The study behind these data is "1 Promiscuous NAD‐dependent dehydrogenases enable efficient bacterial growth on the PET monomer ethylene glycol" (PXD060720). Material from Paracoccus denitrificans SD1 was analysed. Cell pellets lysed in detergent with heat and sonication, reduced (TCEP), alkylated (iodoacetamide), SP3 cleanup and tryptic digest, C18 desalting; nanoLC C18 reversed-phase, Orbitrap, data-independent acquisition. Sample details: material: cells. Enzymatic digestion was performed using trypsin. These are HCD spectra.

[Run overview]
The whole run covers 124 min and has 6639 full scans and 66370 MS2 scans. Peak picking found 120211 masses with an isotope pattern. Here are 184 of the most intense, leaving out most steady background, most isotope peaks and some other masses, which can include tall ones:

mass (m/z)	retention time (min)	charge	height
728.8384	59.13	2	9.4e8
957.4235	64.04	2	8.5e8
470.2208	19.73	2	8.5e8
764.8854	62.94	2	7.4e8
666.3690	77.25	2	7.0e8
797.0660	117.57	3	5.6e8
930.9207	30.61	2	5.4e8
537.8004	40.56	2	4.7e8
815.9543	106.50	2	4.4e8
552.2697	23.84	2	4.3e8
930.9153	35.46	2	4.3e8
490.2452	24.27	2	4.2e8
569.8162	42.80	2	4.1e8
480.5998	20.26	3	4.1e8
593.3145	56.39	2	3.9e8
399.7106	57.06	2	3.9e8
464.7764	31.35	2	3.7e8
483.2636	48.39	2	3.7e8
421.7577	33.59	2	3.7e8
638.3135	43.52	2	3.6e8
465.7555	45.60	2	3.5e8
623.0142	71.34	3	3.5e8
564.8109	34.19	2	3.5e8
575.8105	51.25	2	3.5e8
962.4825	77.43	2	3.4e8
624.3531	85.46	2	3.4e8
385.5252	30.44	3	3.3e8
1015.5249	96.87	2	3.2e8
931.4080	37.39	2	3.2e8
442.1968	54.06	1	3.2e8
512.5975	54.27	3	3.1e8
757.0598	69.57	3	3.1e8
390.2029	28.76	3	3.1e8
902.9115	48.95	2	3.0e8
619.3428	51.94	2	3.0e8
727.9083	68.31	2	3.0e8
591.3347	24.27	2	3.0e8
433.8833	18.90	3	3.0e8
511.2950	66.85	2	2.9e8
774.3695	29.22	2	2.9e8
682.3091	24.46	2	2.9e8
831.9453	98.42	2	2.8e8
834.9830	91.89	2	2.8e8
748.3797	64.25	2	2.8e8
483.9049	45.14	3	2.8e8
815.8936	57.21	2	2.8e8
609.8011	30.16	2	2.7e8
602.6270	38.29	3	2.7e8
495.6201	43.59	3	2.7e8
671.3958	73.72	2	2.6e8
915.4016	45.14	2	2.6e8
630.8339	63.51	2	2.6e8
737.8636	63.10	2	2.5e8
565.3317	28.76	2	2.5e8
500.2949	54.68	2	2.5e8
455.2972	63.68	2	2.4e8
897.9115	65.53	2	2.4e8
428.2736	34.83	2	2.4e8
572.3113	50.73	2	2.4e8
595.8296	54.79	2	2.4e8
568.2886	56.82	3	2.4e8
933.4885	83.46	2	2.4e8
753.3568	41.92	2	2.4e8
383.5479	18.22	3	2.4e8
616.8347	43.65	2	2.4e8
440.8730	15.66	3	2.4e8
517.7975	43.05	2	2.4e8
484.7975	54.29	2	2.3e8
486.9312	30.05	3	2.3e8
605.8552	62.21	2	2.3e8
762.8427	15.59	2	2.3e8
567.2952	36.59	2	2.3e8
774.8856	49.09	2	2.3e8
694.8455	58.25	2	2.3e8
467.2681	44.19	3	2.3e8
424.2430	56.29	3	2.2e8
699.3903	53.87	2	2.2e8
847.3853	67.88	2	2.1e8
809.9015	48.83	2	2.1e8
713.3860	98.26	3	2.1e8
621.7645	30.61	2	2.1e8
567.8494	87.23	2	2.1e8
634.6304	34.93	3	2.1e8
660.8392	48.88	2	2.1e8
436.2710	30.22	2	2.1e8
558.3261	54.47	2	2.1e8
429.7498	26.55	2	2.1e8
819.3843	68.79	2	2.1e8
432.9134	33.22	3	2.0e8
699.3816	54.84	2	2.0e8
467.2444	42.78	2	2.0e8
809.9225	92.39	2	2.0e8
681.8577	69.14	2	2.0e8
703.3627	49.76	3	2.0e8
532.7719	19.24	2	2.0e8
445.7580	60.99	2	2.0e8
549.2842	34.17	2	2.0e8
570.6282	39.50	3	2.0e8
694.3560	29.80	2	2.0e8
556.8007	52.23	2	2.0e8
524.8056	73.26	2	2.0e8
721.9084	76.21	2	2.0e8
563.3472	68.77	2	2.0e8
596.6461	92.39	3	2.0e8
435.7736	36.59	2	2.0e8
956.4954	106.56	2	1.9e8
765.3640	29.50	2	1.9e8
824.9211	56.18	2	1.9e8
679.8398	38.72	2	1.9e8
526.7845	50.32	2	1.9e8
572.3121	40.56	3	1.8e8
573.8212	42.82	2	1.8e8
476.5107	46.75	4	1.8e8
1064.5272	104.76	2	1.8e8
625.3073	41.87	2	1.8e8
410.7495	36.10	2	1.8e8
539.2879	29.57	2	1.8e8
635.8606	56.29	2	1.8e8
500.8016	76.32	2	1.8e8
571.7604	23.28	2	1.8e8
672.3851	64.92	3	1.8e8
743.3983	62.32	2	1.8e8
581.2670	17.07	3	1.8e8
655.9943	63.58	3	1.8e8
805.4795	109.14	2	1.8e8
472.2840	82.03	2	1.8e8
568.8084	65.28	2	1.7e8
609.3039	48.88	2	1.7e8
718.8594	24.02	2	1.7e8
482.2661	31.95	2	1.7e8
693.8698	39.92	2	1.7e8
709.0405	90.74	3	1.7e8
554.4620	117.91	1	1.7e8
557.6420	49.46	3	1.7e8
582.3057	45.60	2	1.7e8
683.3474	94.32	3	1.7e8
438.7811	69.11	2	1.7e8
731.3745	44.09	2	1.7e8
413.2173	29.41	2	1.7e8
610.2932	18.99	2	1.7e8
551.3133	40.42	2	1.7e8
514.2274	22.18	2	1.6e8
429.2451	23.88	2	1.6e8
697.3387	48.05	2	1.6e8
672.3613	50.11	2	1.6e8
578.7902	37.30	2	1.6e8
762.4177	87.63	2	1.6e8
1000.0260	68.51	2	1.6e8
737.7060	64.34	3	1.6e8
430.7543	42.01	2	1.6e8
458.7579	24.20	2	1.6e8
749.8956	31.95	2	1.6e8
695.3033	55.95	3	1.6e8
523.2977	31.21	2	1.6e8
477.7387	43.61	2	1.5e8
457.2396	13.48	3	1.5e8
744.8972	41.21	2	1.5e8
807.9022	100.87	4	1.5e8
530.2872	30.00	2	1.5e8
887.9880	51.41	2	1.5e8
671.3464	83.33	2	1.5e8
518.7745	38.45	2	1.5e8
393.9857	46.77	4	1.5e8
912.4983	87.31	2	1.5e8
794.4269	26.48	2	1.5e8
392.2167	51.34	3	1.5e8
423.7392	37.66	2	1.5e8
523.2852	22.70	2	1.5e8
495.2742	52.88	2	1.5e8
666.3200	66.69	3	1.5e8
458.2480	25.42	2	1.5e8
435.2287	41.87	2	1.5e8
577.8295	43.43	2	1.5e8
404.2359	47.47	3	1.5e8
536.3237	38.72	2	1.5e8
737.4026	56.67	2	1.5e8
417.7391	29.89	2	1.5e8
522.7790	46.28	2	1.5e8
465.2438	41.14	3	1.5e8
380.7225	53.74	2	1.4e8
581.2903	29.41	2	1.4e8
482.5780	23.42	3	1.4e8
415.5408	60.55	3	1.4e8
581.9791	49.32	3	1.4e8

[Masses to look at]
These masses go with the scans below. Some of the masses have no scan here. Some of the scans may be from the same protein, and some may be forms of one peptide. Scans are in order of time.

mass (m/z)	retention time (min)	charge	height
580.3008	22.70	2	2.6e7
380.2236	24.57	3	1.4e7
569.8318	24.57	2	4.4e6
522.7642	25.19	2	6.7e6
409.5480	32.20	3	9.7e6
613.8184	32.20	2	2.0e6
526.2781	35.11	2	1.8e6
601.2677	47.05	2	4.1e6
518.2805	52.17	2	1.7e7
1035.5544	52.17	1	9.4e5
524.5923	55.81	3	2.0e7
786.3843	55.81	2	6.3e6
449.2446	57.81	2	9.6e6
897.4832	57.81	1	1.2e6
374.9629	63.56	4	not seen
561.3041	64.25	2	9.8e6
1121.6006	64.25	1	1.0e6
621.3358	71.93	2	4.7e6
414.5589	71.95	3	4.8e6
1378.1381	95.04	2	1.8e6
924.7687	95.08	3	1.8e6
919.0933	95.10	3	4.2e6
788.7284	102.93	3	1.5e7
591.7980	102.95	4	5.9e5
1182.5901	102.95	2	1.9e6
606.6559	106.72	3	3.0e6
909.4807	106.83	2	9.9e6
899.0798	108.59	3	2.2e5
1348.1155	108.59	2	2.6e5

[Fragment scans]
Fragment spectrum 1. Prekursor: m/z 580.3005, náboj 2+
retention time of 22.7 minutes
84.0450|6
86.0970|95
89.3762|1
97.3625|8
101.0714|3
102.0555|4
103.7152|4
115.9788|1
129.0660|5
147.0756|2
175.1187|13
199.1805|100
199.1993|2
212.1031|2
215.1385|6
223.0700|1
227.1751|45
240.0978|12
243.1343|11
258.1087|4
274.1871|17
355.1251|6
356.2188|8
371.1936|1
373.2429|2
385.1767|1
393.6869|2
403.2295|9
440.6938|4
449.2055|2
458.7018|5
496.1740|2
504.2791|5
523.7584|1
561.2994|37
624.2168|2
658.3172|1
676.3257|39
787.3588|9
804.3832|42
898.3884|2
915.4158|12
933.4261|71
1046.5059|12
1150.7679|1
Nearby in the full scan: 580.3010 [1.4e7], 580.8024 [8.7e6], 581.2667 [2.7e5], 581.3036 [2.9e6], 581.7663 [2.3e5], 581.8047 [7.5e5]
Candidate: LLEQDGTEVR
How sure: 99%
Alternative assignments: -
Protein: Aspartate--tRNA(Asp/Asn) ligase (aspS, A1B431)
Marked peaks:
a2 199.1805
L/I immonium 86.0970
y8 933.4261
b2 227.1751
y7 804.3832
y6 676.3257
y5 561.2994
y2 274.1871
y1 175.1187
EQ-H2O internal 240.0978
y8-H2O 915.4158
y9 1046.5059
LE internal 243.1343
y7-NH3 787.3588
y3 403.2295
b3 356.2188
LE-CO internal 215.1385
E-H2O immonium 84.0450
y4 504.2791
y8-NH3++ 458.7018
E immonium 102.0555
EQ internal 258.1087
Q immonium 101.0714
y7-H2O++ 393.6869
y6-H2O 658.3172
LEQ internal 371.1936
y9++ 523.7584

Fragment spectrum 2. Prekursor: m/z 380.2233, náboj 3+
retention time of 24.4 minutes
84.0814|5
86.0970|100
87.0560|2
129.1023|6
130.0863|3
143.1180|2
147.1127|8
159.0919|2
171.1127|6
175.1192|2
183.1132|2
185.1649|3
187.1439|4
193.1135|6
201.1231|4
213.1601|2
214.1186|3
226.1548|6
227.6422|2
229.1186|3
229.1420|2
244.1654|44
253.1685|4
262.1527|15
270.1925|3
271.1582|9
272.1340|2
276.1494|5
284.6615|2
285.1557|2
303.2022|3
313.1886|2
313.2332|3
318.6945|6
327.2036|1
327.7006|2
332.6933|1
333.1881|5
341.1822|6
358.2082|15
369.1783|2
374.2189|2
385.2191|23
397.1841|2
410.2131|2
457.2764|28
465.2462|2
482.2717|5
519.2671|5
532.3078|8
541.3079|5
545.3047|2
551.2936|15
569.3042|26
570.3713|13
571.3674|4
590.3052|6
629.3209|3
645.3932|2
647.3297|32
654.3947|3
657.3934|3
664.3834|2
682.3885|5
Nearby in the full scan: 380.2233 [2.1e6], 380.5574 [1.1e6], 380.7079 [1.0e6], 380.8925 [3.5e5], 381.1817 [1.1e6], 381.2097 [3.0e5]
Candidate: LRDPSLVNPK
How sure: 99%
Alternative assignments: -
Protein: Aspartate--tRNA(Asp/Asn) ligase (aspS, A1B431)
Marked peaks:
L/I immonium 86.0970
y2 244.1654
y4 457.2764
b5 569.3042
b3 385.2191
b5-H2O 551.2936
y3 358.2082
y1 147.1127
b3++ 193.1135
y2-H2O 226.1548
y3-NH3 341.1822
y1-H2O 129.1023
b6 682.3885
a5 541.3079
b4 482.2717
K-NH3 immonium 84.0814
b6-NH3++ 333.1881
b5-H2O++ 276.1494
SL internal 201.1231
b2-NH3 253.1685
VN internal 214.1186
y1-NH3 130.0863
a6 654.3947
y6 657.3934
LV-CO internal 185.1649
b2 270.1925
b5++ 285.1557
N immonium 87.0560
y4++ 229.1420
p-H2O+++ 374.2189
SL-H2O internal 183.1132
LV internal 213.1601
b6-H2O 664.3834
b4-NH3 465.2462
RD internal 272.1340
LVN internal 327.2036
b6-H2O++ 332.6933

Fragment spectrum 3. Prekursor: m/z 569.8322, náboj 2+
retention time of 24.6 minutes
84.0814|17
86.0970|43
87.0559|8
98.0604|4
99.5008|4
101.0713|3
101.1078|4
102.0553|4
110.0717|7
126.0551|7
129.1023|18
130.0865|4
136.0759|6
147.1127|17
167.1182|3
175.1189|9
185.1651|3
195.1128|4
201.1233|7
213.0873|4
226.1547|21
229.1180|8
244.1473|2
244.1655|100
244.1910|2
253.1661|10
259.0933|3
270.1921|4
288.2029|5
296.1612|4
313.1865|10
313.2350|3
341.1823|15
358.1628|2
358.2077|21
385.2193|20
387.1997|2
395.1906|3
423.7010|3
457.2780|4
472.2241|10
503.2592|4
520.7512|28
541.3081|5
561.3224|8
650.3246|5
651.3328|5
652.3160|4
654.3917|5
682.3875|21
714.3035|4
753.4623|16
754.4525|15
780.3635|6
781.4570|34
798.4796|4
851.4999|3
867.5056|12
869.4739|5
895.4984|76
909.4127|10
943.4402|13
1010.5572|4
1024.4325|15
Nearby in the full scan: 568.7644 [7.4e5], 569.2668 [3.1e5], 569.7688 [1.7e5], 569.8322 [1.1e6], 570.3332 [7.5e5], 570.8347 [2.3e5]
Same neutral mass as scan 2, in a different charge state and at about the same time. Recurring here: that scan's b2, b3, b6, y1, y2, y3 and y4.
Candidate: LRDPSLVNPK
How sure: 99%
Alternative assignments: -
Protein: Aspartate--tRNA(Asp/Asn) ligase (aspS, A1B431)
Marked peaks:
y2 244.1655
b8 895.4984
L/I immonium 86.0970
b7 781.4570
b6 682.3875
y2-H2O 226.1547
y3 358.2077
b3 385.2193
y1-H2O 129.1023
y1 147.1127
K-NH3 immonium 84.0814
a7 753.4623
y3-NH3 341.1823
y7 754.4525
a8 867.5056
b2-NH3 253.1661
N immonium 87.0559
p-NH3++ 561.3224
SL internal 201.1233
a6 654.3917
y8 869.4739
b2 270.1921
DP internal 213.0873
K immonium 101.1078
y1-NH3 130.0865
y4 457.2780

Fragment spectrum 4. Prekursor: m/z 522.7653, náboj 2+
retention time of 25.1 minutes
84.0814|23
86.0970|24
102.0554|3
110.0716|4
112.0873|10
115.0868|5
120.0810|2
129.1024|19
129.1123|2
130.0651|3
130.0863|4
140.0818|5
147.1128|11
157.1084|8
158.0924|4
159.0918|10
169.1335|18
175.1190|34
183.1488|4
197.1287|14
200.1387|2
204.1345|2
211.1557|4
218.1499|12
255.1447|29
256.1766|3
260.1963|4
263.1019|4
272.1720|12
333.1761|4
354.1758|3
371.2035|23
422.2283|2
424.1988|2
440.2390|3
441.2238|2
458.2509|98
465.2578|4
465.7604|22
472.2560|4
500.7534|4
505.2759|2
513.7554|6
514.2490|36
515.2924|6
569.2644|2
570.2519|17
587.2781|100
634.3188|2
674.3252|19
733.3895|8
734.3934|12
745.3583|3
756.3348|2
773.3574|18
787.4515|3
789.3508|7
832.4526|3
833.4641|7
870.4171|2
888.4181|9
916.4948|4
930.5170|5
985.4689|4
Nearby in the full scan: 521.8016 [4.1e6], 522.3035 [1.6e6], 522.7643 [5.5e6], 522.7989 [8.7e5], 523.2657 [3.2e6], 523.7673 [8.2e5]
Candidate: RVDTDWPR
How sure: 99%
Alternative assignments: -
Protein: Aspartate--tRNA(Asp/Asn) ligase (aspS, A1B431)
Marked peaks:
b5 587.2781
y3 458.2509
p-NH3++ 514.2490
y1 175.1190
y2-NH3 255.1447
b3 371.2035
y5 674.3252
b6 773.3574
b5-NH3 570.2519
y2 272.1720
W immonium 159.0918
R-NH3 immonium 112.0873
y7 888.4181
y1-H2O 157.1084
y6 789.3508
p-H2O++ 513.7554
y1-NH3 158.0924
b4 472.2560
a6 745.3583
b2 256.1766
y3-H2O 440.2390
b3-NH3 354.1758
y3-NH3 441.2238
b5-H2O 569.2644
b6-NH3 756.3348
b7 870.4171
a1 129.1123

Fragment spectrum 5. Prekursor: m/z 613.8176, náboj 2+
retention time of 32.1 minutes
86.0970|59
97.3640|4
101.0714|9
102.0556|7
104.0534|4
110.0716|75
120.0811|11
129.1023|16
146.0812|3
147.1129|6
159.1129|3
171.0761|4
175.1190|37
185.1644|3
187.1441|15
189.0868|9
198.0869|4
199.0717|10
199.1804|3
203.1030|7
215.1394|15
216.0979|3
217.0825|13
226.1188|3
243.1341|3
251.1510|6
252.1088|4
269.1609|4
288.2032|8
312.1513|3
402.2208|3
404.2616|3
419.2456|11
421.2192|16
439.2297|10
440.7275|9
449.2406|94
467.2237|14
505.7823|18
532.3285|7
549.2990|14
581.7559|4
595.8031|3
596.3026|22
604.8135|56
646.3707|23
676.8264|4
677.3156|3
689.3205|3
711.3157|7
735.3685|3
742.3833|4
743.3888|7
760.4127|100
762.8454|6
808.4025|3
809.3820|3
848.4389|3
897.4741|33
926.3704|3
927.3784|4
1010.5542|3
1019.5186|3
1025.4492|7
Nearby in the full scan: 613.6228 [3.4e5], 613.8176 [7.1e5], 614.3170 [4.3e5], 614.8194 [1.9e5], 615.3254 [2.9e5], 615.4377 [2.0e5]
Candidate: ESLHNNIMLR
How sure: 99%
Alternative assignments: -
Protein: Aspartate--tRNA(Asp/Asn) ligase (aspS, A1B431)
Marked peaks:
y6 760.4127
y7++ 449.2406
H immonium 110.0716
L/I immonium 86.0970
p-H2O++ 604.8135
y1 175.1190
y7 897.4741
y5 646.3707
y8++ 505.7823
y9++ 549.2990
b4 467.2237
b2 217.0825
y3 419.2456
b2-H2O 199.0717
a4 439.2297
y7-NH3++ 440.7275
a2 189.0868
y2 288.2032
y4 532.3285
y6-NH3 743.3888
a1 102.0556
LH internal 251.1510
M immonium 104.0534
HN internal 252.1088
y8 1010.5542
b7 808.4025
y3-NH3 402.2208

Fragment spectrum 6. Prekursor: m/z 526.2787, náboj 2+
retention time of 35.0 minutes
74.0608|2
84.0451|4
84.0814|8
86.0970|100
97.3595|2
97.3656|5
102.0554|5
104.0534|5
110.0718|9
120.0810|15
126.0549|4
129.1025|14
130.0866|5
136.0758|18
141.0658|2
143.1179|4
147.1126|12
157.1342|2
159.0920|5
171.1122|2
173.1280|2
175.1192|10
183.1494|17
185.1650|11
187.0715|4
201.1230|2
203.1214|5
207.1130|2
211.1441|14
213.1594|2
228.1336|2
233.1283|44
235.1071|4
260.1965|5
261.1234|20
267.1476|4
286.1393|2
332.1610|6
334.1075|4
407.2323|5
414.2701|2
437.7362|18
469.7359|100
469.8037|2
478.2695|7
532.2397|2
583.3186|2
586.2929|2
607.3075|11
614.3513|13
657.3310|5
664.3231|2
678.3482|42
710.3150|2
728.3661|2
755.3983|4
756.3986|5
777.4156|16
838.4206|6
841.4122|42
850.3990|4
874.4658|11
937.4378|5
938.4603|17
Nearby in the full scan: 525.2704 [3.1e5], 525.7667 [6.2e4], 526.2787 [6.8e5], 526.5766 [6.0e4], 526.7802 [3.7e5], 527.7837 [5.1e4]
Candidate: IPYAEAM(ox)LK
How sure: 95%
Alternative assignments: -
Protein: Aspartate--tRNA(Asp/Asn) ligase (aspS, A1B431)
Marked peaks:
L/I immonium 86.0970
y8++ 469.7359
PY-CO internal 233.1283
y7 841.4122
y6 678.3482
PY internal 261.1234
y8-CH4SO++ 437.7362
Y immonium 136.0758
y8 938.4603
a2 183.1494
y7-CH4SO 777.4156
b2 211.1441
y1-H2O 129.1025
y6-CH4SO 614.3513
y1 147.1126
y5 607.3075
y8-CH4SO 874.4658
K-NH3 immonium 84.0814
y4 478.2695
PYA internal 332.1610
E immonium 102.0554
y1-NH3 130.0866
M immonium 104.0534
y2 260.1965
y3 407.2323
YA internal 235.1071
E-H2O immonium 84.0451
YA-CO internal 207.1130
PYAEA internal 532.2397
y4-CH4SO 414.2701
Probably co-isolated: ADVVMSDMAAASSGHK, 3+, precursor 526.24. Ions: b2 187.0715, b3 286.1393, y6 586.2929, y7 657.3310, y8 728.3661

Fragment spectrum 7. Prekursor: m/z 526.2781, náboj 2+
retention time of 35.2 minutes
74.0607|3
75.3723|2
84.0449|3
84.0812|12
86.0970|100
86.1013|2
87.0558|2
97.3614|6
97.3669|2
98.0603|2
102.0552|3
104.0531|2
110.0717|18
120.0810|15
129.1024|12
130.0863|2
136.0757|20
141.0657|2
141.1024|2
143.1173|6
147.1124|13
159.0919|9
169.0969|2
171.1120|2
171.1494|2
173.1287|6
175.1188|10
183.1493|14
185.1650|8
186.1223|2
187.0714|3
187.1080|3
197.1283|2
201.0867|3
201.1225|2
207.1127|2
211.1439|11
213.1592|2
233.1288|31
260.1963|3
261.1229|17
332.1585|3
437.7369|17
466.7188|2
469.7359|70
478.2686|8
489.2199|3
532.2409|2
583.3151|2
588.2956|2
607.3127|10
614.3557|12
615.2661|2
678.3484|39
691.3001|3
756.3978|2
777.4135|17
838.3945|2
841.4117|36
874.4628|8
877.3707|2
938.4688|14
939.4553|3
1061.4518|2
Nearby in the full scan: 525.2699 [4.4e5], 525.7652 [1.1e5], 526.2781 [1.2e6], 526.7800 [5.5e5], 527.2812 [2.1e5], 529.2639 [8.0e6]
Same precursor as scan 6 and at about the same time. Shared peaks include scan 6's y1, y2, y4, y5, y6, y7, y8 and y8++.
Candidate: IPYAEAM(ox)LK
How sure: 55%
Alternative assignments: IPYAESMLK, probability 45%
Protein: Aspartate--tRNA(Asp/Asn) ligase (aspS, A1B431), if the peptide is right
Marked peaks, assuming the first:
L/I immonium 86.0970
y8++ 469.7359
y6 678.3484
y7 841.4117
PY-CO internal 233.1288
Y immonium 136.0757
PY internal 261.1229
y7-CH4SO 777.4135
y8-CH4SO++ 437.7369
y8 938.4688
a2 183.1493
y1 147.1124
K-NH3 immonium 84.0812
y1-H2O 129.1024
b2 211.1439
y5 607.3127
y8-CH4SO 874.4628
y4 478.2686
PYA internal 332.1585
E-H2O immonium 84.0449
E immonium 102.0552
AE internal 201.0867
y2 260.1963
M immonium 104.0531
y1-NH3 130.0863
PYAEA internal 532.2409

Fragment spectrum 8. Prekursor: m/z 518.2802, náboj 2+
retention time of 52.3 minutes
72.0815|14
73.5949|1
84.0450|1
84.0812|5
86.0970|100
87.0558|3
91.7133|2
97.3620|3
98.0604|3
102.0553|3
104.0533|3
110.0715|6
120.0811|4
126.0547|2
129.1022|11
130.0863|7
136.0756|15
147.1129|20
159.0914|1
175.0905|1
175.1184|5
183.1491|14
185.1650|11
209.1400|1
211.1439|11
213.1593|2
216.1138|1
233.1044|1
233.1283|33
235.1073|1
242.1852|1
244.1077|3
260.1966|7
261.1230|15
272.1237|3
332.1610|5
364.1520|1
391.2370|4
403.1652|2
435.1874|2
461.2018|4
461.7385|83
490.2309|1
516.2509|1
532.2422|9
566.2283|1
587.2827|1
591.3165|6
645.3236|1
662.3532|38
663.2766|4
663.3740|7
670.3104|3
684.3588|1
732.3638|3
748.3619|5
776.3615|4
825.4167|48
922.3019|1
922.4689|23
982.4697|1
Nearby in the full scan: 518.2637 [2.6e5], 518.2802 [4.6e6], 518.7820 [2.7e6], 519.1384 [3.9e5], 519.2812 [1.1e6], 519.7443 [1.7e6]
Relative to scan 6, this peptide measures about 16.00 Da lighter. Shared peaks include scan 6's b2, y1 and y2. Moved by the same mass: scan 6's y3 to 391.2370, y5 to 591.3165, y6 to 662.3532, y7 to 825.4167, y8 to 922.4689.
Candidate: IPYAEAMLK
How sure: 99%
Alternative assignments: -
Protein: Aspartate--tRNA(Asp/Asn) ligase (aspS, A1B431)
Marked peaks:
L/I immonium 86.0970
y8++ 461.7385
y7 825.4167
y6 662.3532
PY-CO internal 233.1283
y8 922.4689
y1 147.1129
Y immonium 136.0756
PY internal 261.1230
a2 183.1491
b2 211.1439
y1-H2O 129.1022
PYAEA internal 532.2422
y2 260.1966
y1-NH3 130.0863
y5 591.3165
K-NH3 immonium 84.0812
PYA internal 332.1610
PYAE internal 461.2018
PYAEAM internal 663.2766
y3 391.2370
b7 776.3615
AEA internal 272.1237
E immonium 102.0553
M immonium 104.0533
AEAM internal 403.1652
YAEA internal 435.1874
E-H2O immonium 84.0450
YA internal 235.1073
b6 645.3236
y2-H2O 242.1852
YAE internal 364.1520

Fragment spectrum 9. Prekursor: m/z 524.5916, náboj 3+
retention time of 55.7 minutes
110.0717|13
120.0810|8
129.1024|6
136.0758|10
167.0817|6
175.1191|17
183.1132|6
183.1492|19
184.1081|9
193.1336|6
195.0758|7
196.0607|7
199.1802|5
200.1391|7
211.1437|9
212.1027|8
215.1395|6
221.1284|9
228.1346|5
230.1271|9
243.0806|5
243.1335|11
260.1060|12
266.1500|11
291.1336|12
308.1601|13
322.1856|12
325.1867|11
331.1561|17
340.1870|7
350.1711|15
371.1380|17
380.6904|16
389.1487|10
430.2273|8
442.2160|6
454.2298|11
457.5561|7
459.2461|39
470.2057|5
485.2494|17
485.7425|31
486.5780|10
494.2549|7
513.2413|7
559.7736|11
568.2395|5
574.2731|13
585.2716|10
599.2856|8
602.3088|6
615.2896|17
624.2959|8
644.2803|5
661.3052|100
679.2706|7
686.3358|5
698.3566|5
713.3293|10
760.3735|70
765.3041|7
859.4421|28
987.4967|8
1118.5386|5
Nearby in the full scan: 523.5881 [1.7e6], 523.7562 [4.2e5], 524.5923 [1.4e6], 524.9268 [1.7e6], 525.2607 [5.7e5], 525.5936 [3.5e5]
Candidate: NPIEMQVVSDHFR
How sure: 99%
Alternative assignments: -
Protein: Aspartate--tRNA(Asp/Asn) ligase (aspS, A1B431)
Marked peaks:
y5 661.3052
y6 760.3735
y3 459.2461
y8-NH3++ 485.7425
y7 859.4421
PI-CO internal 183.1492
y10-H2O++ 615.2896
y8-H2O++ 485.2494
y1 175.1191
y5++ 331.1561
EMQ-H2O internal 371.1380
y6++ 380.6904
b3-NH3 308.1601
y4 574.2731
H immonium 110.0717
MQ internal 260.1060
y2 322.1856
b3 325.1867
b4 454.2298
IE internal 243.1335
y9++ 559.7736
y12+++ 486.5780
EMQ internal 389.1487
b6 713.3293
b5 585.2716
y3++ 230.1271
a2 184.1081
PI internal 211.1437
y10++ 624.2959
PIEMQ internal 599.2856
F immonium 120.0810
b2 212.1027
y8 987.4967
y7++ 430.2273
QV-CO internal 200.1391
y8++ 494.2549
PIE internal 340.1870
b2-NH3 195.0758
IE-CO internal 215.1395
y3-NH3 442.2160
y9 1118.5386
b5-NH3 568.2395
PIEMQV internal 698.3566
y5-NH3 644.2803
QV internal 228.1346

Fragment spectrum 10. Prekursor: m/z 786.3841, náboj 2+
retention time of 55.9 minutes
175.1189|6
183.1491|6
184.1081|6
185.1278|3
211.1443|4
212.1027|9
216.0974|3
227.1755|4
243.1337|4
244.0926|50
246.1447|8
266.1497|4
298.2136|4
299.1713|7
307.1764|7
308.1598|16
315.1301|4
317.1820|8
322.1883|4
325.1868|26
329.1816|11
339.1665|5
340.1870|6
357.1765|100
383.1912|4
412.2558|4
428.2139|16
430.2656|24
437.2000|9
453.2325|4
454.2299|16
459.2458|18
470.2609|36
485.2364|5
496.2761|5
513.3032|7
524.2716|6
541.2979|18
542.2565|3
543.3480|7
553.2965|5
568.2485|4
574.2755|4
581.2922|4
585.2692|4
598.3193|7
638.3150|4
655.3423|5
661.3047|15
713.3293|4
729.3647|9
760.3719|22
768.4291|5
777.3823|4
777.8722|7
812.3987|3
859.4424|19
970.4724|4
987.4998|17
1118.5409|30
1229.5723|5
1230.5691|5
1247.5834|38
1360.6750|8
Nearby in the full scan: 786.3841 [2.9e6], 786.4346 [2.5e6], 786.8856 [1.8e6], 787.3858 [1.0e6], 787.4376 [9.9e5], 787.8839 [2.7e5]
Same neutral mass as scan 9, at another charge and at about the same time. Shared peaks include that scan's y2, y3, y4, y5, y6, y7, y8 and y9.
Candidate: NPIEMQVVSDHFR
How sure: 99%
Alternative assignments: -
Protein: Aspartate--tRNA(Asp/Asn) ligase (aspS, A1B431)
Marked peaks:
y10 1247.5834
y9 1118.5409
b3 325.1868
y6 760.3719
y7 859.4424
y3 459.2458
y8 987.4998
b4 454.2299
b3-NH3 308.1598
y5 661.3047
b2 212.1027
y12++ 729.3647
b4-NH3 437.2000
y11 1360.6750
b3-H2O 307.1764
p-NH3++ 777.8722
y1 175.1189
PIE internal 340.1870
PI-CO internal 183.1491
a2 184.1081
y10-H2O iso1 1230.5691
y10-H2O 1229.5723
b5 585.2692
p-H2O++ 777.3823
b5-NH3 568.2485
y4 574.2755
y2 322.1883
IE internal 243.1337
y8-NH3 970.4724
PI internal 211.1443
b6 713.3293
b7 812.3987

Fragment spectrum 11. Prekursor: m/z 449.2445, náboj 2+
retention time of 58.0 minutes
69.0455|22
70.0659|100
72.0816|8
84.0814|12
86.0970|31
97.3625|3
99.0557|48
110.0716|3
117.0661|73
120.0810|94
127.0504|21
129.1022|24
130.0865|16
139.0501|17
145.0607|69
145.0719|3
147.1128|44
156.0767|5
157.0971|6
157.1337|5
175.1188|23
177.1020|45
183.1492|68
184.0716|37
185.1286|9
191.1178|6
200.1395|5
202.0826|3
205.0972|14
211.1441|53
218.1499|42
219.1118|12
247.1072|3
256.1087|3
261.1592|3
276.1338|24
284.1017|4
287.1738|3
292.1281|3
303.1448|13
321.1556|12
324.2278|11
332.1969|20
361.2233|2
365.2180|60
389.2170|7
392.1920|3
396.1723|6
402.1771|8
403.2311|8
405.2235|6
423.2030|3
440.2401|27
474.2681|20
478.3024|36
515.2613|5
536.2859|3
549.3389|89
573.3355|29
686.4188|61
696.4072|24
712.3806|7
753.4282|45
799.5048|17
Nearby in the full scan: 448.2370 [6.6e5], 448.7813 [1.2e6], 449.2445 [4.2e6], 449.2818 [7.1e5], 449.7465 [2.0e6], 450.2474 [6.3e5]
Candidate: GSGFAIFAK
How sure: 99%
Alternative assignments: -
Protein: Aspartate--tRNA(Asp/Asn) ligase (aspS, A1B431)
Marked peaks:
F immonium 120.0810
y5 549.3389
a2 117.0661
b2 145.0607
y3 365.2180
y7 753.4282
GF-CO internal 177.1020
y1 147.1128
y2 218.1499
b3-H2O 184.0716
y4 478.3024
L/I immonium 86.0970
p-H2O++ 440.2401
GFA internal 276.1338
y1-H2O 129.1022
y6 696.4072
b2-H2O 127.0504
FAI internal 332.1969
y1-NH3 130.0865
GF internal 205.0972
K-NH3 immonium 84.0814
FA internal 219.1118
AI internal 185.1286
b5-H2O 402.1771
AIFA internal 403.2311
GFAI internal 389.2170
FA-CO internal 191.1178
AI-CO internal 157.1337
y2-H2O 200.1395
b6-H2O 515.2613
SGF internal 292.1281
IF internal 261.1592
b3 202.0826

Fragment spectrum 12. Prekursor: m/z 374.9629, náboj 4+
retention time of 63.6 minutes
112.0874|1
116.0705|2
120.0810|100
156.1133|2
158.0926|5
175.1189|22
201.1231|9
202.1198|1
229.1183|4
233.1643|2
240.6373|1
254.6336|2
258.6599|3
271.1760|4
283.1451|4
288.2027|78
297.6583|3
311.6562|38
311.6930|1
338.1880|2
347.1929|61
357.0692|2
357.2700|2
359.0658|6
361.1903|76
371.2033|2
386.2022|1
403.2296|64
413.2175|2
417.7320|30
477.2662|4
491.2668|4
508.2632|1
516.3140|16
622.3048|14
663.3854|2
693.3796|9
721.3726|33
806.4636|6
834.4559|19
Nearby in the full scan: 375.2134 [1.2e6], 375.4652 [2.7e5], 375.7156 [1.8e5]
Candidate: VRDHGGVLFIDLR
How sure: 99%
Alternative assignments: -
Protein: Aspartate--tRNA(Asp/Asn) ligase (aspS, A1B431)
Marked peaks:
b2-NH3++ 120.0810
y2 288.2027
b7++ 361.1903
y3 403.2296
b6++ 311.6562
b7 721.3726
b8++ 417.7320
y1 175.1189
b8 834.4559
y4 516.3140
b6 622.3048
a7 693.3796
ID-CO internal 201.1231
a8 806.4636
y1-NH3 158.0926
b5++ 283.1451
y2-NH3 271.1760
b9++ 491.2668
ID internal 229.1183
y4++ 258.6599
y5 663.3854
b3 371.2033
b4++ 254.6336
y3-NH3 386.2022
R-NH3 immonium 112.0874
y3++ 202.1198
b4 508.2632

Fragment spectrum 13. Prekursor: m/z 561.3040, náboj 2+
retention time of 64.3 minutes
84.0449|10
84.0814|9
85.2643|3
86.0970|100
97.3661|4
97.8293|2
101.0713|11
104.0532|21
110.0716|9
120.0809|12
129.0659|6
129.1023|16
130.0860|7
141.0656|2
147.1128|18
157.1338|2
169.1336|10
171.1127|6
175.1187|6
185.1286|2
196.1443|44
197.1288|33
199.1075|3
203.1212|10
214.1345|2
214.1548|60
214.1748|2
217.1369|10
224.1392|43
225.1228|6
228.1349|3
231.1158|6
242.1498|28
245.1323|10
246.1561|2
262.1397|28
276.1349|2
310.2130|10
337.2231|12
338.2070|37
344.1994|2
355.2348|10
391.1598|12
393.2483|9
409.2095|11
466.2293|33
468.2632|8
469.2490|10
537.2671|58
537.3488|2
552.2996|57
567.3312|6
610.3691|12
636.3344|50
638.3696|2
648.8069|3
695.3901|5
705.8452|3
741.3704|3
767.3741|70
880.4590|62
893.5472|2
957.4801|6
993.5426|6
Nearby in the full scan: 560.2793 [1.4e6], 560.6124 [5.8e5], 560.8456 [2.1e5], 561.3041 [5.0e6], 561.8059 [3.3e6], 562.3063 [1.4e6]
Candidate: QLIMVAGFDK
How sure: 99%
Alternative assignments: -
Protein: Aspartate--tRNA(Asp/Asn) ligase (aspS, A1B431)
Marked peaks:
L/I immonium 86.0970
y7 767.3741
y8 880.4590
a2 214.1548
y5 537.2671
p-H2O++ 552.2996
y6 636.3344
b2-H2O 224.1392
b3-NH3 338.2070
y4 466.2293
y2 262.1397
b2 242.1498
M immonium 104.0532
y1 147.1128
y1-H2O 129.1023
b3-H2O 337.2231
AGFD internal 391.1598
F immonium 120.0809
a1 101.0713
y3 409.2095
Q-NH3 immonium 84.0449
b3 355.2348
b4-NH3 469.2490
IM internal 245.1323
IM-CO internal 217.1369
MV-CO internal 203.1212
K-NH3 immonium 84.0814
b4-H2O 468.2632
y1-NH3 130.0860
b5-H2O 567.3312
b2-NH3 225.1228
b9-H2O 957.4801
AG internal 129.0659
MV internal 231.1158
y9 993.5426
VA internal 171.1127
b7-H2O 695.3901
VAG internal 228.1349
AGF internal 276.1349
b6-H2O 638.3696
IMV internal 344.1994

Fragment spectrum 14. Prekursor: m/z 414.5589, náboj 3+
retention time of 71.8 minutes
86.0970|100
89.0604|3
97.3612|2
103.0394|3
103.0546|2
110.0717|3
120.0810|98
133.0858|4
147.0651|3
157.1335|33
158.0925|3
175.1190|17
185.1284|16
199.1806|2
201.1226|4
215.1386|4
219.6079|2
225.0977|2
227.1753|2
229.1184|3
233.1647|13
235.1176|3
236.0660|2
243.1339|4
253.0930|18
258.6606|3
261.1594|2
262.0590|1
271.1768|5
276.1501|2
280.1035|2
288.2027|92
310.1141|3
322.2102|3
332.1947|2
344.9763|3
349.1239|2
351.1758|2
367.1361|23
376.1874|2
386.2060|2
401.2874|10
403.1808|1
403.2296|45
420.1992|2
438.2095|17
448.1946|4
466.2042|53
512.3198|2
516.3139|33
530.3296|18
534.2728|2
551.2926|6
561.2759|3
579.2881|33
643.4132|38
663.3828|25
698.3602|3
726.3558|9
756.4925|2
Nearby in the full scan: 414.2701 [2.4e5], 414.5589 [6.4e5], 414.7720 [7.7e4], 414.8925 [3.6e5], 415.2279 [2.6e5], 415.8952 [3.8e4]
Compared with scan 12, this peptide measures about 255.17 Da lighter. Recurring here: that scan's y1, y2, y3, y4, y4++ and y5. Moved by the same mass: that scan's b4 to 253.0930 (b2 here), b6 to 367.1361 (b4 here), b7 to 466.2042 (b5 here), b8 to 579.2881 (b6 here).
Candidate: DHGGVLFIDLR
How sure: 99%
Alternative assignments: -
Protein: Aspartate--tRNA(Asp/Asn) ligase (aspS, A1B431)
Marked peaks:
L/I immonium 86.0970
F immonium 120.0810
y2 288.2027
b5 466.2042
y3 403.2296
b6 579.2881
y4 516.3139
y5 663.3828
b4 367.1361
b2 253.0930
a5 438.2095
y1 175.1190
LF-CO internal 233.1647
b7 726.3558
a6 551.2926
y2-NH3 271.1768
ID-CO internal 201.1226
b5-H2O 448.1946
b3 310.1141
a7 698.3602
ID internal 229.1184
y1-NH3 158.0925
H immonium 110.0717
b6-H2O 561.2759
y4++ 258.6606
b4-H2O 349.1239
y5++ 332.1947
a2 225.0977
HGGV internal 351.1758
y3-NH3 386.2060
LF internal 261.1594
FID internal 376.1874

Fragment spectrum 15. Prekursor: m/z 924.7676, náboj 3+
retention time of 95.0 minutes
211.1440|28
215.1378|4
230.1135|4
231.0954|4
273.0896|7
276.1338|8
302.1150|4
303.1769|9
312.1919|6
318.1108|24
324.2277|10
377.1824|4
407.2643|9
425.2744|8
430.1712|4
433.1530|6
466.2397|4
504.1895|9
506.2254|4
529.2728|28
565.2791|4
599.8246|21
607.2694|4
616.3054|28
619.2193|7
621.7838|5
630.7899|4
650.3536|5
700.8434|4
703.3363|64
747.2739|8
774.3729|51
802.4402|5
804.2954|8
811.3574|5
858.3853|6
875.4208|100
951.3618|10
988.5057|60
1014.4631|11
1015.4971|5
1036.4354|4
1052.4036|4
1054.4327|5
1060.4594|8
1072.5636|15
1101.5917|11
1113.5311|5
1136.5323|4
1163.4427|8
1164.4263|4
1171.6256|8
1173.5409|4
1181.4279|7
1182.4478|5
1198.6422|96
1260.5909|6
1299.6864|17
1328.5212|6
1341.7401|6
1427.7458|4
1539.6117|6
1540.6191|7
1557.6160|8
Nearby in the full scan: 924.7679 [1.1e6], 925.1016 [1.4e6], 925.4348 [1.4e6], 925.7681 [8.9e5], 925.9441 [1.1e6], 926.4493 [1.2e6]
Candidate: DAMWDQGFTEFQTP(ox)IITASSPEGAR isolated at M+1
How sure: 85%
Alternative assignments: -
Protein: Aspartate--tRNA(Asp/Asn) ligase (aspS, A1B431)
Marked peaks:
y9 875.4208
y7 703.3363
y10 988.5057
y8 774.3729
y5 529.2728
y6 616.3054
b3 318.1108
y11 1101.5917
b8 951.3618
b4 504.1895
y3 303.1769
b13 1557.6160
FQ internal 276.1338
b10-H2O 1163.4427
b6 747.2739
b7 804.2954
b13-H2O iso1 1540.6191
b5 619.2193
MWD internal 433.1530
b13-H2O 1539.6117
b11 1328.5212
y9-NH3 858.3853
b10-NH3 1164.4263
TEFQ internal 506.2254
b9 1052.4036
WD internal 302.1150
WDQ internal 430.1712
TE internal 231.0954
IT internal 215.1378
FQT internal 377.1824
QT internal 230.1135

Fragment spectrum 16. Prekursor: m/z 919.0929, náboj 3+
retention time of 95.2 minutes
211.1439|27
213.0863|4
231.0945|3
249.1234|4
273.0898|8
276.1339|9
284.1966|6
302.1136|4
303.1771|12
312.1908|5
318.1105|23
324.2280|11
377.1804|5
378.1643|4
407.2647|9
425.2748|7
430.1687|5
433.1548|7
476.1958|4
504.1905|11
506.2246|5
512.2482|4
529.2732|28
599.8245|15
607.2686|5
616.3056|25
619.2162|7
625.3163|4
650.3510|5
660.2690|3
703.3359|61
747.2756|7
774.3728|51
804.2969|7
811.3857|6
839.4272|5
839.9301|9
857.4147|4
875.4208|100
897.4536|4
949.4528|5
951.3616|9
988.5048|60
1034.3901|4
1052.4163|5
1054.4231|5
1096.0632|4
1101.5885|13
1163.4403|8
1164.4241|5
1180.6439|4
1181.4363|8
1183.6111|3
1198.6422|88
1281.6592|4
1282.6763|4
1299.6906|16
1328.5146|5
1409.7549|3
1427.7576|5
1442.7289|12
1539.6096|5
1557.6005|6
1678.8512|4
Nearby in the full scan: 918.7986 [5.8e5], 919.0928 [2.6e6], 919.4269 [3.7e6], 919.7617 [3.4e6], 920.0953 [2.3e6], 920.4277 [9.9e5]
Candidate: DAMWDQGFTEFQTPIITASSPEGAR
How sure: 99%
Alternative assignments: -
Protein: Aspartate--tRNA(Asp/Asn) ligase (aspS, A1B431)
Marked peaks:
y9 875.4208
y12 1198.6422
y7 703.3359
y10 988.5048
y8 774.3728
y5 529.2732
PI internal 211.1439
y6 616.3056
b3 318.1105
y13 1299.6906
y12++ 599.8245
y11 1101.5885
y3 303.1771
b4 504.1905
PII internal 324.2280
FQ internal 276.1339
b8 951.3616
b10-H2O 1163.4403
b6 747.2756
TPII internal 425.2748
MWD internal 433.1548
b5 619.2162
b7 804.2969
TPI internal 312.1908
WDQ internal 430.1687
y14 1427.7576
y13++ 650.3510
FQT internal 377.1804
b13-H2O 1539.6096
b9 1052.4163
b11 1328.5146
b10-NH3 1164.4241
TEFQ internal 506.2246
y5-NH3 512.2482
WD internal 302.1136
FTE internal 378.1643
a4 476.1958
FT internal 249.1234
y9-H2O 857.4147

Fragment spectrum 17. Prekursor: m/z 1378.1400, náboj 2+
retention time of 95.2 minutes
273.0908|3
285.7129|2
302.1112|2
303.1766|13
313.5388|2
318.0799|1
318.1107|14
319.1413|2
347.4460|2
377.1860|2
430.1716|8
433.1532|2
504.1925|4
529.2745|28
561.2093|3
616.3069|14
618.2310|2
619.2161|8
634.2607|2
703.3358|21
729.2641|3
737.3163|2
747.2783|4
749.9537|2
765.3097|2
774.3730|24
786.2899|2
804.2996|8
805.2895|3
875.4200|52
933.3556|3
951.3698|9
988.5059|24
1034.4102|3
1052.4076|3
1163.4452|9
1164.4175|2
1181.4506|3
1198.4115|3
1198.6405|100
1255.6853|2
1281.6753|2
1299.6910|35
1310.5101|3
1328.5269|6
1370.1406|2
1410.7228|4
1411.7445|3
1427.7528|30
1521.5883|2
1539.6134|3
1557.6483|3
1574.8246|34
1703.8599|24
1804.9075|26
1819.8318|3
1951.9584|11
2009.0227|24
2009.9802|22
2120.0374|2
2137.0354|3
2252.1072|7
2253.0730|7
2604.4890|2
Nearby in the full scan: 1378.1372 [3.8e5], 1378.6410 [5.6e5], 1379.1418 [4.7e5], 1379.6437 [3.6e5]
The same neutral mass as scan 16, in a different charge state and at about the same time. Shared peaks include scan 16's y6, y7, y8, y9, y10, y12, y13 and y14.
Candidate: DAMWDQGFTEFQTPIITASSPEGAR
How sure: 99%
Alternative assignments: -
Protein: Aspartate--tRNA(Asp/Asn) ligase (aspS, A1B431)
Marked peaks:
y12 1198.6405
y9 875.4200
y13 1299.6910
y15 1574.8246
y14 1427.7528
y5 529.2745
y17 1804.9075
y8 774.3730
y16 1703.8599
y10 988.5059
y19 2009.0227
y7 703.3358
y6 616.3069
b3 318.1107
y3 303.1766
y18 1951.9584
b8 951.3698
b10-H2O 1163.4452
b7 804.2996
b5 619.2161
WDQ internal 430.1716
y21 2252.1072
b11 1328.5269
y14-NH3 1410.7228
b4 504.1925
b6 747.2783
b9-H2O 1034.4102
b11-H2O 1310.5101
b13-H2O 1539.6134
MWDQ internal 561.2093
b9 1052.4076
b10 1181.4506
y20 2137.0354
b8-H2O 933.3556
b13 1557.6483
b6-H2O 729.2641
MWD internal 433.1532
b10-NH3 1164.4175
y20-NH3 2120.0374
y13-H2O 1281.6753
WD internal 302.1112
b7-H2O 786.2899

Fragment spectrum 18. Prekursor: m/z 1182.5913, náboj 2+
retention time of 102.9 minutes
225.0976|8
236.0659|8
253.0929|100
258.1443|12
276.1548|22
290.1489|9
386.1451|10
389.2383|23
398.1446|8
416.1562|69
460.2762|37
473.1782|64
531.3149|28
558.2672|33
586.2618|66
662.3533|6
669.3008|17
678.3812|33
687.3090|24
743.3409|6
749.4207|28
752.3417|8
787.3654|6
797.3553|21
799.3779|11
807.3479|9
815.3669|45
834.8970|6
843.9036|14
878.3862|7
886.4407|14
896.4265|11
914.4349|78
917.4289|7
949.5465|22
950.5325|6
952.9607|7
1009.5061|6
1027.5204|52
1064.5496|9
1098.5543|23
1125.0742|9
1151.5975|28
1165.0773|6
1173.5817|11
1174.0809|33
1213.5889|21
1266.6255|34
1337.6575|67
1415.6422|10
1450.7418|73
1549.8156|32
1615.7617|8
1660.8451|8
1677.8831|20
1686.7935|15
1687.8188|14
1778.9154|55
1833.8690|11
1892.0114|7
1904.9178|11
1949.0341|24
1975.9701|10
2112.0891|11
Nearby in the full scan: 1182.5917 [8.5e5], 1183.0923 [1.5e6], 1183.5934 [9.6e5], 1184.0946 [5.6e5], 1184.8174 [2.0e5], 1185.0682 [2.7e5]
Candidate: DHYGITQVIADSDSLAFAALEK
How sure: 99%
Alternative assignments: -
Protein: Aspartate--tRNA(Asp/Asn) ligase (aspS, A1B431)
Marked peaks:
b2 253.0929
b8 914.4349
y14 1450.7418
b3 416.1562
y13 1337.6575
b5 586.2618
b4 473.1782
y17 1778.9154
b9 1027.5204
b7 815.3669
y4 460.2762
y12 1266.6255
a5 558.2672
p-NH3++ 1174.0809
y6 678.3812
y15 1549.8156
y5 531.3149
y11 1151.5975
y7 749.4207
b6 687.3090
y19 1949.0341
y3 389.2383
b10 1098.5543
y9 949.5465
y2 276.1548
b11 1213.5889
b7-H2O 797.3553
y16 1677.8831
b6-H2O 669.3008
b16 1686.7935
b16++ 843.9036
a8 886.4407
y2-H2O 258.1443
b15-H2O++ 799.3779
p-H2O++ 1173.5817
b18 1904.9178
b8-H2O 896.4265
y20 2112.0891
b17 1833.8690
b13 1415.6422
AFA internal 290.1489
y21++ 1125.0742
y10 1064.5496
b3-H2O 398.1446
b15 1615.7617
a2 225.0976
y16-NH3 1660.8451
b17++ 917.4289
b18++ 952.9607
y18 1892.0114
b16-H2O++ 834.8970
b9-H2O 1009.5061

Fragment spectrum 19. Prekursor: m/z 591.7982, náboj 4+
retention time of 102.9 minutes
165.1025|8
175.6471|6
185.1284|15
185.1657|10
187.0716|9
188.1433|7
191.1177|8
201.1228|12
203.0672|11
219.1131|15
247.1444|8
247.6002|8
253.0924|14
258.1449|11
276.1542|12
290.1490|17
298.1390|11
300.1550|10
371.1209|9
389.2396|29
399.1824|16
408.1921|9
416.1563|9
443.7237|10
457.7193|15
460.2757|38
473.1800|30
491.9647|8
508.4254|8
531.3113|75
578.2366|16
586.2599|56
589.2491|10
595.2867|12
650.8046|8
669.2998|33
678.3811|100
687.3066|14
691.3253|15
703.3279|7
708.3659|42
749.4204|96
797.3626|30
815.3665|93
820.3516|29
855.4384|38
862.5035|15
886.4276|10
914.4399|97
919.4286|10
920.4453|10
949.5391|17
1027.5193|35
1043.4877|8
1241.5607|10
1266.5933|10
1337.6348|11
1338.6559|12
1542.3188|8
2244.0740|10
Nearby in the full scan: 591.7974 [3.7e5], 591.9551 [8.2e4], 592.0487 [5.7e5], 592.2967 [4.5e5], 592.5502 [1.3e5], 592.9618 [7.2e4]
The same neutral mass as scan 18, at another charge and at about the same time. Recurring here: scan 18's y2, y3, y4, y5, y6, y7, y9 and y13.
Candidate: DHYGITQVIADSDSLAFAALEK
How sure: 99%
Alternative assignments: -
Protein: Aspartate--tRNA(Asp/Asn) ligase (aspS, A1B431)
Marked peaks:
y6 678.3811
b8 914.4399
y7 749.4204
b7 815.3665
y5 531.3113
b5 586.2599
y4 460.2757
b9 1027.5193
b6-H2O 669.2998
b4 473.1800
b7-H2O 797.3626
y3 389.2396
AFA internal 290.1490
y9 949.5391
b7-H2O++ 399.1824
AF internal 219.1131
IA internal 185.1284
y8 862.5035
b8++ 457.7193
b6 687.3066
b2 253.0924
SL internal 201.1228
y2 276.1542
DS internal 203.0672
y13 1337.6348
y2-H2O 258.1449
IAD internal 300.1550
b7++ 408.1921
AD internal 187.0716
b3 416.1563
AF-CO internal 191.1177
b12++ 650.8046

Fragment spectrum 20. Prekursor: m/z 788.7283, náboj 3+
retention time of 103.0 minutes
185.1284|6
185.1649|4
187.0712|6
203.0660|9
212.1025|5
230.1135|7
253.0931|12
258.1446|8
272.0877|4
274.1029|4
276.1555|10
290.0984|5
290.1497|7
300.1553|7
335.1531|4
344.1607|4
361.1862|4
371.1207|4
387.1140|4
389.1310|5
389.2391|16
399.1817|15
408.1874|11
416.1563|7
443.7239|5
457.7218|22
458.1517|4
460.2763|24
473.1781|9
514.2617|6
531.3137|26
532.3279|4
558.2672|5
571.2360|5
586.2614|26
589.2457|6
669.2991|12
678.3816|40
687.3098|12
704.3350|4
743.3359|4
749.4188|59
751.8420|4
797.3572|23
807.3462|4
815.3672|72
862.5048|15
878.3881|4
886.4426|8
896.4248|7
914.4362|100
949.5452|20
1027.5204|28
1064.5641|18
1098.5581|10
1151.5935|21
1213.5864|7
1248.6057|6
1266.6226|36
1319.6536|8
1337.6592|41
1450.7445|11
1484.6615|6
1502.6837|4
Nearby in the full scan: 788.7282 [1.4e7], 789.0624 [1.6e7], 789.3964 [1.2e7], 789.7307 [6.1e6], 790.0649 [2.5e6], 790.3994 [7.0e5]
The same neutral mass as scan 19, in a different charge state and at about the same time. The peaks in common include scan 19's y2, y3, y4, y5, y6, y7, y8 and y13.
Candidate: DHYGITQVIADSDSLAFAALEK
How sure: 99%
Alternative assignments: -
Protein: Aspartate--tRNA(Asp/Asn) ligase (aspS, A1B431)
Marked peaks:
b8 914.4362
b7 815.3672
y7 749.4188
y13 1337.6592
y6 678.3816
y12 1266.6226
b9 1027.5204
y5 531.3137
b5 586.2614
y4 460.2763
b7-H2O 797.3572
b8++ 457.7218
y11 1151.5935
y10 1064.5641
y3 389.2391
b7-H2O++ 399.1817
y8 862.5048
b6-H2O 669.2991
b6 687.3098
b2 253.0931
b7++ 408.1874
y14 1450.7445
y2 276.1555
b10 1098.5581
b4 473.1781
DS internal 203.0660
y13-H2O 1319.6536
y2-H2O 258.1446
a8 886.4426
TQ internal 230.1135
IAD internal 300.1553
b3 416.1563
b11 1213.5864
b8-H2O 896.4248
AFA internal 290.1497
b9++ 514.2617
b14-H2O 1484.6615
y12-H2O 1248.6057
IA internal 185.1284
AD internal 187.0712
a5 558.2672
ADSD internal 389.1310
SDS internal 290.0984
TQ-H2O internal 212.1025
b6-H2O++ 335.1531
AFAA internal 361.1862
b6++ 344.1607
ADS internal 274.1029
b14++ 751.8420
b14 1502.6837
SDS-H2O internal 272.0877

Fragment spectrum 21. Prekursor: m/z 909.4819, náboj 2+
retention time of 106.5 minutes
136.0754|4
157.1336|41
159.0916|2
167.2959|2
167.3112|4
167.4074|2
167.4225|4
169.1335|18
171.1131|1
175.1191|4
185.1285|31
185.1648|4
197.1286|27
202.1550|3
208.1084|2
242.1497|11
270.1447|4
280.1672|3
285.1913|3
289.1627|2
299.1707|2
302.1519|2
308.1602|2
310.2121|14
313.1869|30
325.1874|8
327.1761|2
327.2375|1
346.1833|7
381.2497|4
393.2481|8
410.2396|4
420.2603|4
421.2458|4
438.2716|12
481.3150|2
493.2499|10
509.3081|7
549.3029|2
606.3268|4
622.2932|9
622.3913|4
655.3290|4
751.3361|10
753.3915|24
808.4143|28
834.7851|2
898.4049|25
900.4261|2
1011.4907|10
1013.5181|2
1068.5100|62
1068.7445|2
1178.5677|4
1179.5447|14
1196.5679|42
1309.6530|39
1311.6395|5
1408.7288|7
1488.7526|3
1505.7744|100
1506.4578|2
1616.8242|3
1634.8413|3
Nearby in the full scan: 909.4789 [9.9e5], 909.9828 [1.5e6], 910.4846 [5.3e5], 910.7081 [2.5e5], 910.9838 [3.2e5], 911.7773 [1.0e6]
Candidate: AIQPVIQGLFEEFGGGR
How sure: 99%
Alternative assignments: -
Protein: Aspartate--tRNA(Asp/Asn) ligase (aspS, A1B431)
Marked peaks:
y14 1505.7744
y10 1068.5100
y11 1196.5679
a2 157.1336
y12 1309.6530
b2 185.1285
b3 313.1869
y15-H2O++ 808.4143
PV internal 197.1286
y8 898.4049
y14++ 753.3915
PV-CO internal 169.1335
PVI internal 310.2121
y11-NH3 1179.5447
IQPV internal 438.2716
IQ internal 242.1497
y9 1011.4907
y5 493.2499
y7 751.3361
y6 622.2932
QPV internal 325.1874
y4 346.1833
b5 509.3081
y13 1408.7288
y1 175.1191
b4 410.2396
y12++ 655.3290
y11-H2O 1178.5677
b6 622.3913
y14-NH3 1488.7526
a3 285.1913
y3 289.1627
a5 481.3150
IQG internal 299.1707
GL internal 171.1131

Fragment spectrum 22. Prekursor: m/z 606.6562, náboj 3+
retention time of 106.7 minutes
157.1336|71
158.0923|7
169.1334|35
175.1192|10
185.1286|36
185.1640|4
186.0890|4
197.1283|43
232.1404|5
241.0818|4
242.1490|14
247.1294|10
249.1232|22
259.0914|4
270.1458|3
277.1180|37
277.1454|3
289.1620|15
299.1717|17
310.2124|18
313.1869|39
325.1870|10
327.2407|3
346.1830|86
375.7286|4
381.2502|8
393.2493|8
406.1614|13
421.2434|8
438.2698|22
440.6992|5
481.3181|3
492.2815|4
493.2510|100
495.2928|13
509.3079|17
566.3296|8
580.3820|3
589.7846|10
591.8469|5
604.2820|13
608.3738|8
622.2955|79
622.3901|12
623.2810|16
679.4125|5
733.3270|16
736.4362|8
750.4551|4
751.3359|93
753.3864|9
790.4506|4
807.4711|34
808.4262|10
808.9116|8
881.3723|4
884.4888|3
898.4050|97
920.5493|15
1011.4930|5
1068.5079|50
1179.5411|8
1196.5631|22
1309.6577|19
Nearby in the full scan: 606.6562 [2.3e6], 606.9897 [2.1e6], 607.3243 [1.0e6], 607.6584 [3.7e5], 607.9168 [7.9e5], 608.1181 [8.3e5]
The same neutral mass as scan 21, at another charge and at about the same time. Shared peaks include that scan's y6, y7, y8, y9, y10, y11, y12 and y14++.
Candidate: AIQPVIQGLFEEFGGGR
How sure: 99%
Alternative assignments: -
Protein: Aspartate--tRNA(Asp/Asn) ligase (aspS, A1B431)
Marked peaks:
y5 493.2510
y8 898.4050
y7 751.3359
y4 346.1830
y6 622.2955
a2 157.1336
y10 1068.5079
PV internal 197.1283
b3 313.1869
FE internal 277.1180
b2 185.1286
PV-CO internal 169.1334
b8 807.4711
IQPV internal 438.2698
y11 1196.5631
FE-CO internal 249.1232
y12 1309.6577
PVI internal 310.2124
b5 509.3079
IQG internal 299.1717
y7-H2O 733.3270
b9 920.5493
y3 289.1620
IQ internal 242.1490
PVIQG internal 495.2928
FEE internal 406.1614
y6-H2O 604.2820
b6 622.3901
y5++ 247.1294
y1 175.1192
QPV internal 325.1870
y11-H2O++ 589.7846
y14++ 753.3864
y11-NH3 1179.5411
PVIQGL internal 608.3738
y15-NH3++ 808.9116
y1-NH3 158.0923
y9 1011.4930
y2 232.1404
y8-H2O++ 440.6992
EE internal 259.0914
EE-H2O internal 241.0818
QG internal 186.0890
b7 750.4551
b8-NH3 790.4506
b5-NH3 492.2815
y8-NH3 881.3723

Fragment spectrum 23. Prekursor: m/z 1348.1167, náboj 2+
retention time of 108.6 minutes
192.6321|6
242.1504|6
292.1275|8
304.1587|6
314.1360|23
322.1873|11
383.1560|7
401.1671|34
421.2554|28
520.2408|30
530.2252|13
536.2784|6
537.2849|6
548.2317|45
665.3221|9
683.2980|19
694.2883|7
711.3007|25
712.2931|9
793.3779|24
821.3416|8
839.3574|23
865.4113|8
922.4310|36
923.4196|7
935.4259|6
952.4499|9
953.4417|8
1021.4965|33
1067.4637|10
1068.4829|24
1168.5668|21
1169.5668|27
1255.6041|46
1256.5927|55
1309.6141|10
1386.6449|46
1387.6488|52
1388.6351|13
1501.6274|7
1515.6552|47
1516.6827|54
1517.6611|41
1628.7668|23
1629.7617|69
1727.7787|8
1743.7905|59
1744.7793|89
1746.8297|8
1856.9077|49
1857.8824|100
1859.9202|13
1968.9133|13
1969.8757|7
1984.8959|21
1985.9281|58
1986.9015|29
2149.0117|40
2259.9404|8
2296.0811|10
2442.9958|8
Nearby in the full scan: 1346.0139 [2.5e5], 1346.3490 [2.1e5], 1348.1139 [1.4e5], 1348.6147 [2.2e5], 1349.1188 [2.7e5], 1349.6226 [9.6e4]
Candidate: SPTDFYQLDLEMSFVEQEDVFR
How sure: 99%
Alternative assignments: -
Protein: Aspartate--tRNA(Asp/Asn) ligase (aspS, A1B431)
Marked peaks:
y14 iso1 1744.7793
y14 1743.7905
y11 iso1 1387.6488
y15 1856.9077
y12 1515.6552
y10 1255.6041
y11 1386.6449
b5 548.2317
y7 922.4310
b4 401.1671
y8 1021.4965
a5 520.2408
y3 421.2554
y9 iso1 1169.5668
b6 711.3007
y6 793.3779
y13 1628.7668
PTD internal 314.1360
b7 839.3574
y9 1168.5668
y16 1984.8959
b5-H2O 530.2252
y2 322.1873
b11 1309.6141
b9 1067.4637
b8 952.4499
y5 665.3221
b7-H2O 821.3416
YQ internal 292.1275
b4-H2O 383.1560
b8-NH3 935.4259
y4 536.2784
QL internal 242.1504

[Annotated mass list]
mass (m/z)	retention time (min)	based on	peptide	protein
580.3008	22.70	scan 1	LLEQDGTEVR	aspS
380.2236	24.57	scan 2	LRDPSLVNPK	aspS
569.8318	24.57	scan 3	LRDPSLVNPK	aspS
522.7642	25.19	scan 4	RVDTDWPR	aspS
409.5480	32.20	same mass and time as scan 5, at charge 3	ESLHNNIMLR	aspS
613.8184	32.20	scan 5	ESLHNNIMLR	aspS
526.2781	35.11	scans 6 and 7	IPYAEAM(ox)LK	aspS
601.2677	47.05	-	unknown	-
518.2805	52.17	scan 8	IPYAEAMLK	aspS
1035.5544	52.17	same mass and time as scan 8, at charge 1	IPYAEAMLK	aspS
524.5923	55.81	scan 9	NPIEMQVVSDHFR	aspS
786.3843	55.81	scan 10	NPIEMQVVSDHFR	aspS
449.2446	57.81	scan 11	GSGFAIFAK	aspS
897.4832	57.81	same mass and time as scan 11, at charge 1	GSGFAIFAK	aspS
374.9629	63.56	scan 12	VRDHGGVLFIDLR	aspS
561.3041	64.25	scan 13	QLIMVAGFDK	aspS
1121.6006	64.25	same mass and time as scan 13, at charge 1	QLIMVAGFDK	aspS
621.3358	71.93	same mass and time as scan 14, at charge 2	DHGGVLFIDLR	aspS
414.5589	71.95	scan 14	DHGGVLFIDLR	aspS
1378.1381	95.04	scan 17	DAMWDQGFTEFQTPIITASSPEGAR	aspS
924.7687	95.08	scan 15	DAMWDQGFTEFQTP(ox)IITASSPEGAR isolated at M+1	aspS
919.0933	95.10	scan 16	DAMWDQGFTEFQTPIITASSPEGAR	aspS
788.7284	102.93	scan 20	DHYGITQVIADSDSLAFAALEK	aspS
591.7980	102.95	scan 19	DHYGITQVIADSDSLAFAALEK	aspS
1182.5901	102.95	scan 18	DHYGITQVIADSDSLAFAALEK	aspS
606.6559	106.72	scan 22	AIQPVIQGLFEEFGGGR	aspS
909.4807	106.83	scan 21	AIQPVIQGLFEEFGGGR	aspS
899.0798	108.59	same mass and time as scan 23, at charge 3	SPTDFYQLDLEMSFVEQEDVFR	aspS
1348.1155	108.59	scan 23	SPTDFYQLDLEMSFVEQEDVFR	aspS

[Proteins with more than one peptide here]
- Scans 1, 2, 3, 4, 5, 6, 8, 9, 10, 11, 12, 13, 14, 15, 16, 17, 18, 19, 20, 21, 22 and 23: 14 peptides of Aspartate--tRNA(Asp/Asn) ligase (aspS, A1B431). These scans cover residues 30-64, 79-88, 136-145, 154-178, 203-212, 230-285 and 295-326 of its 591 residues. Scan 7 may belong here too.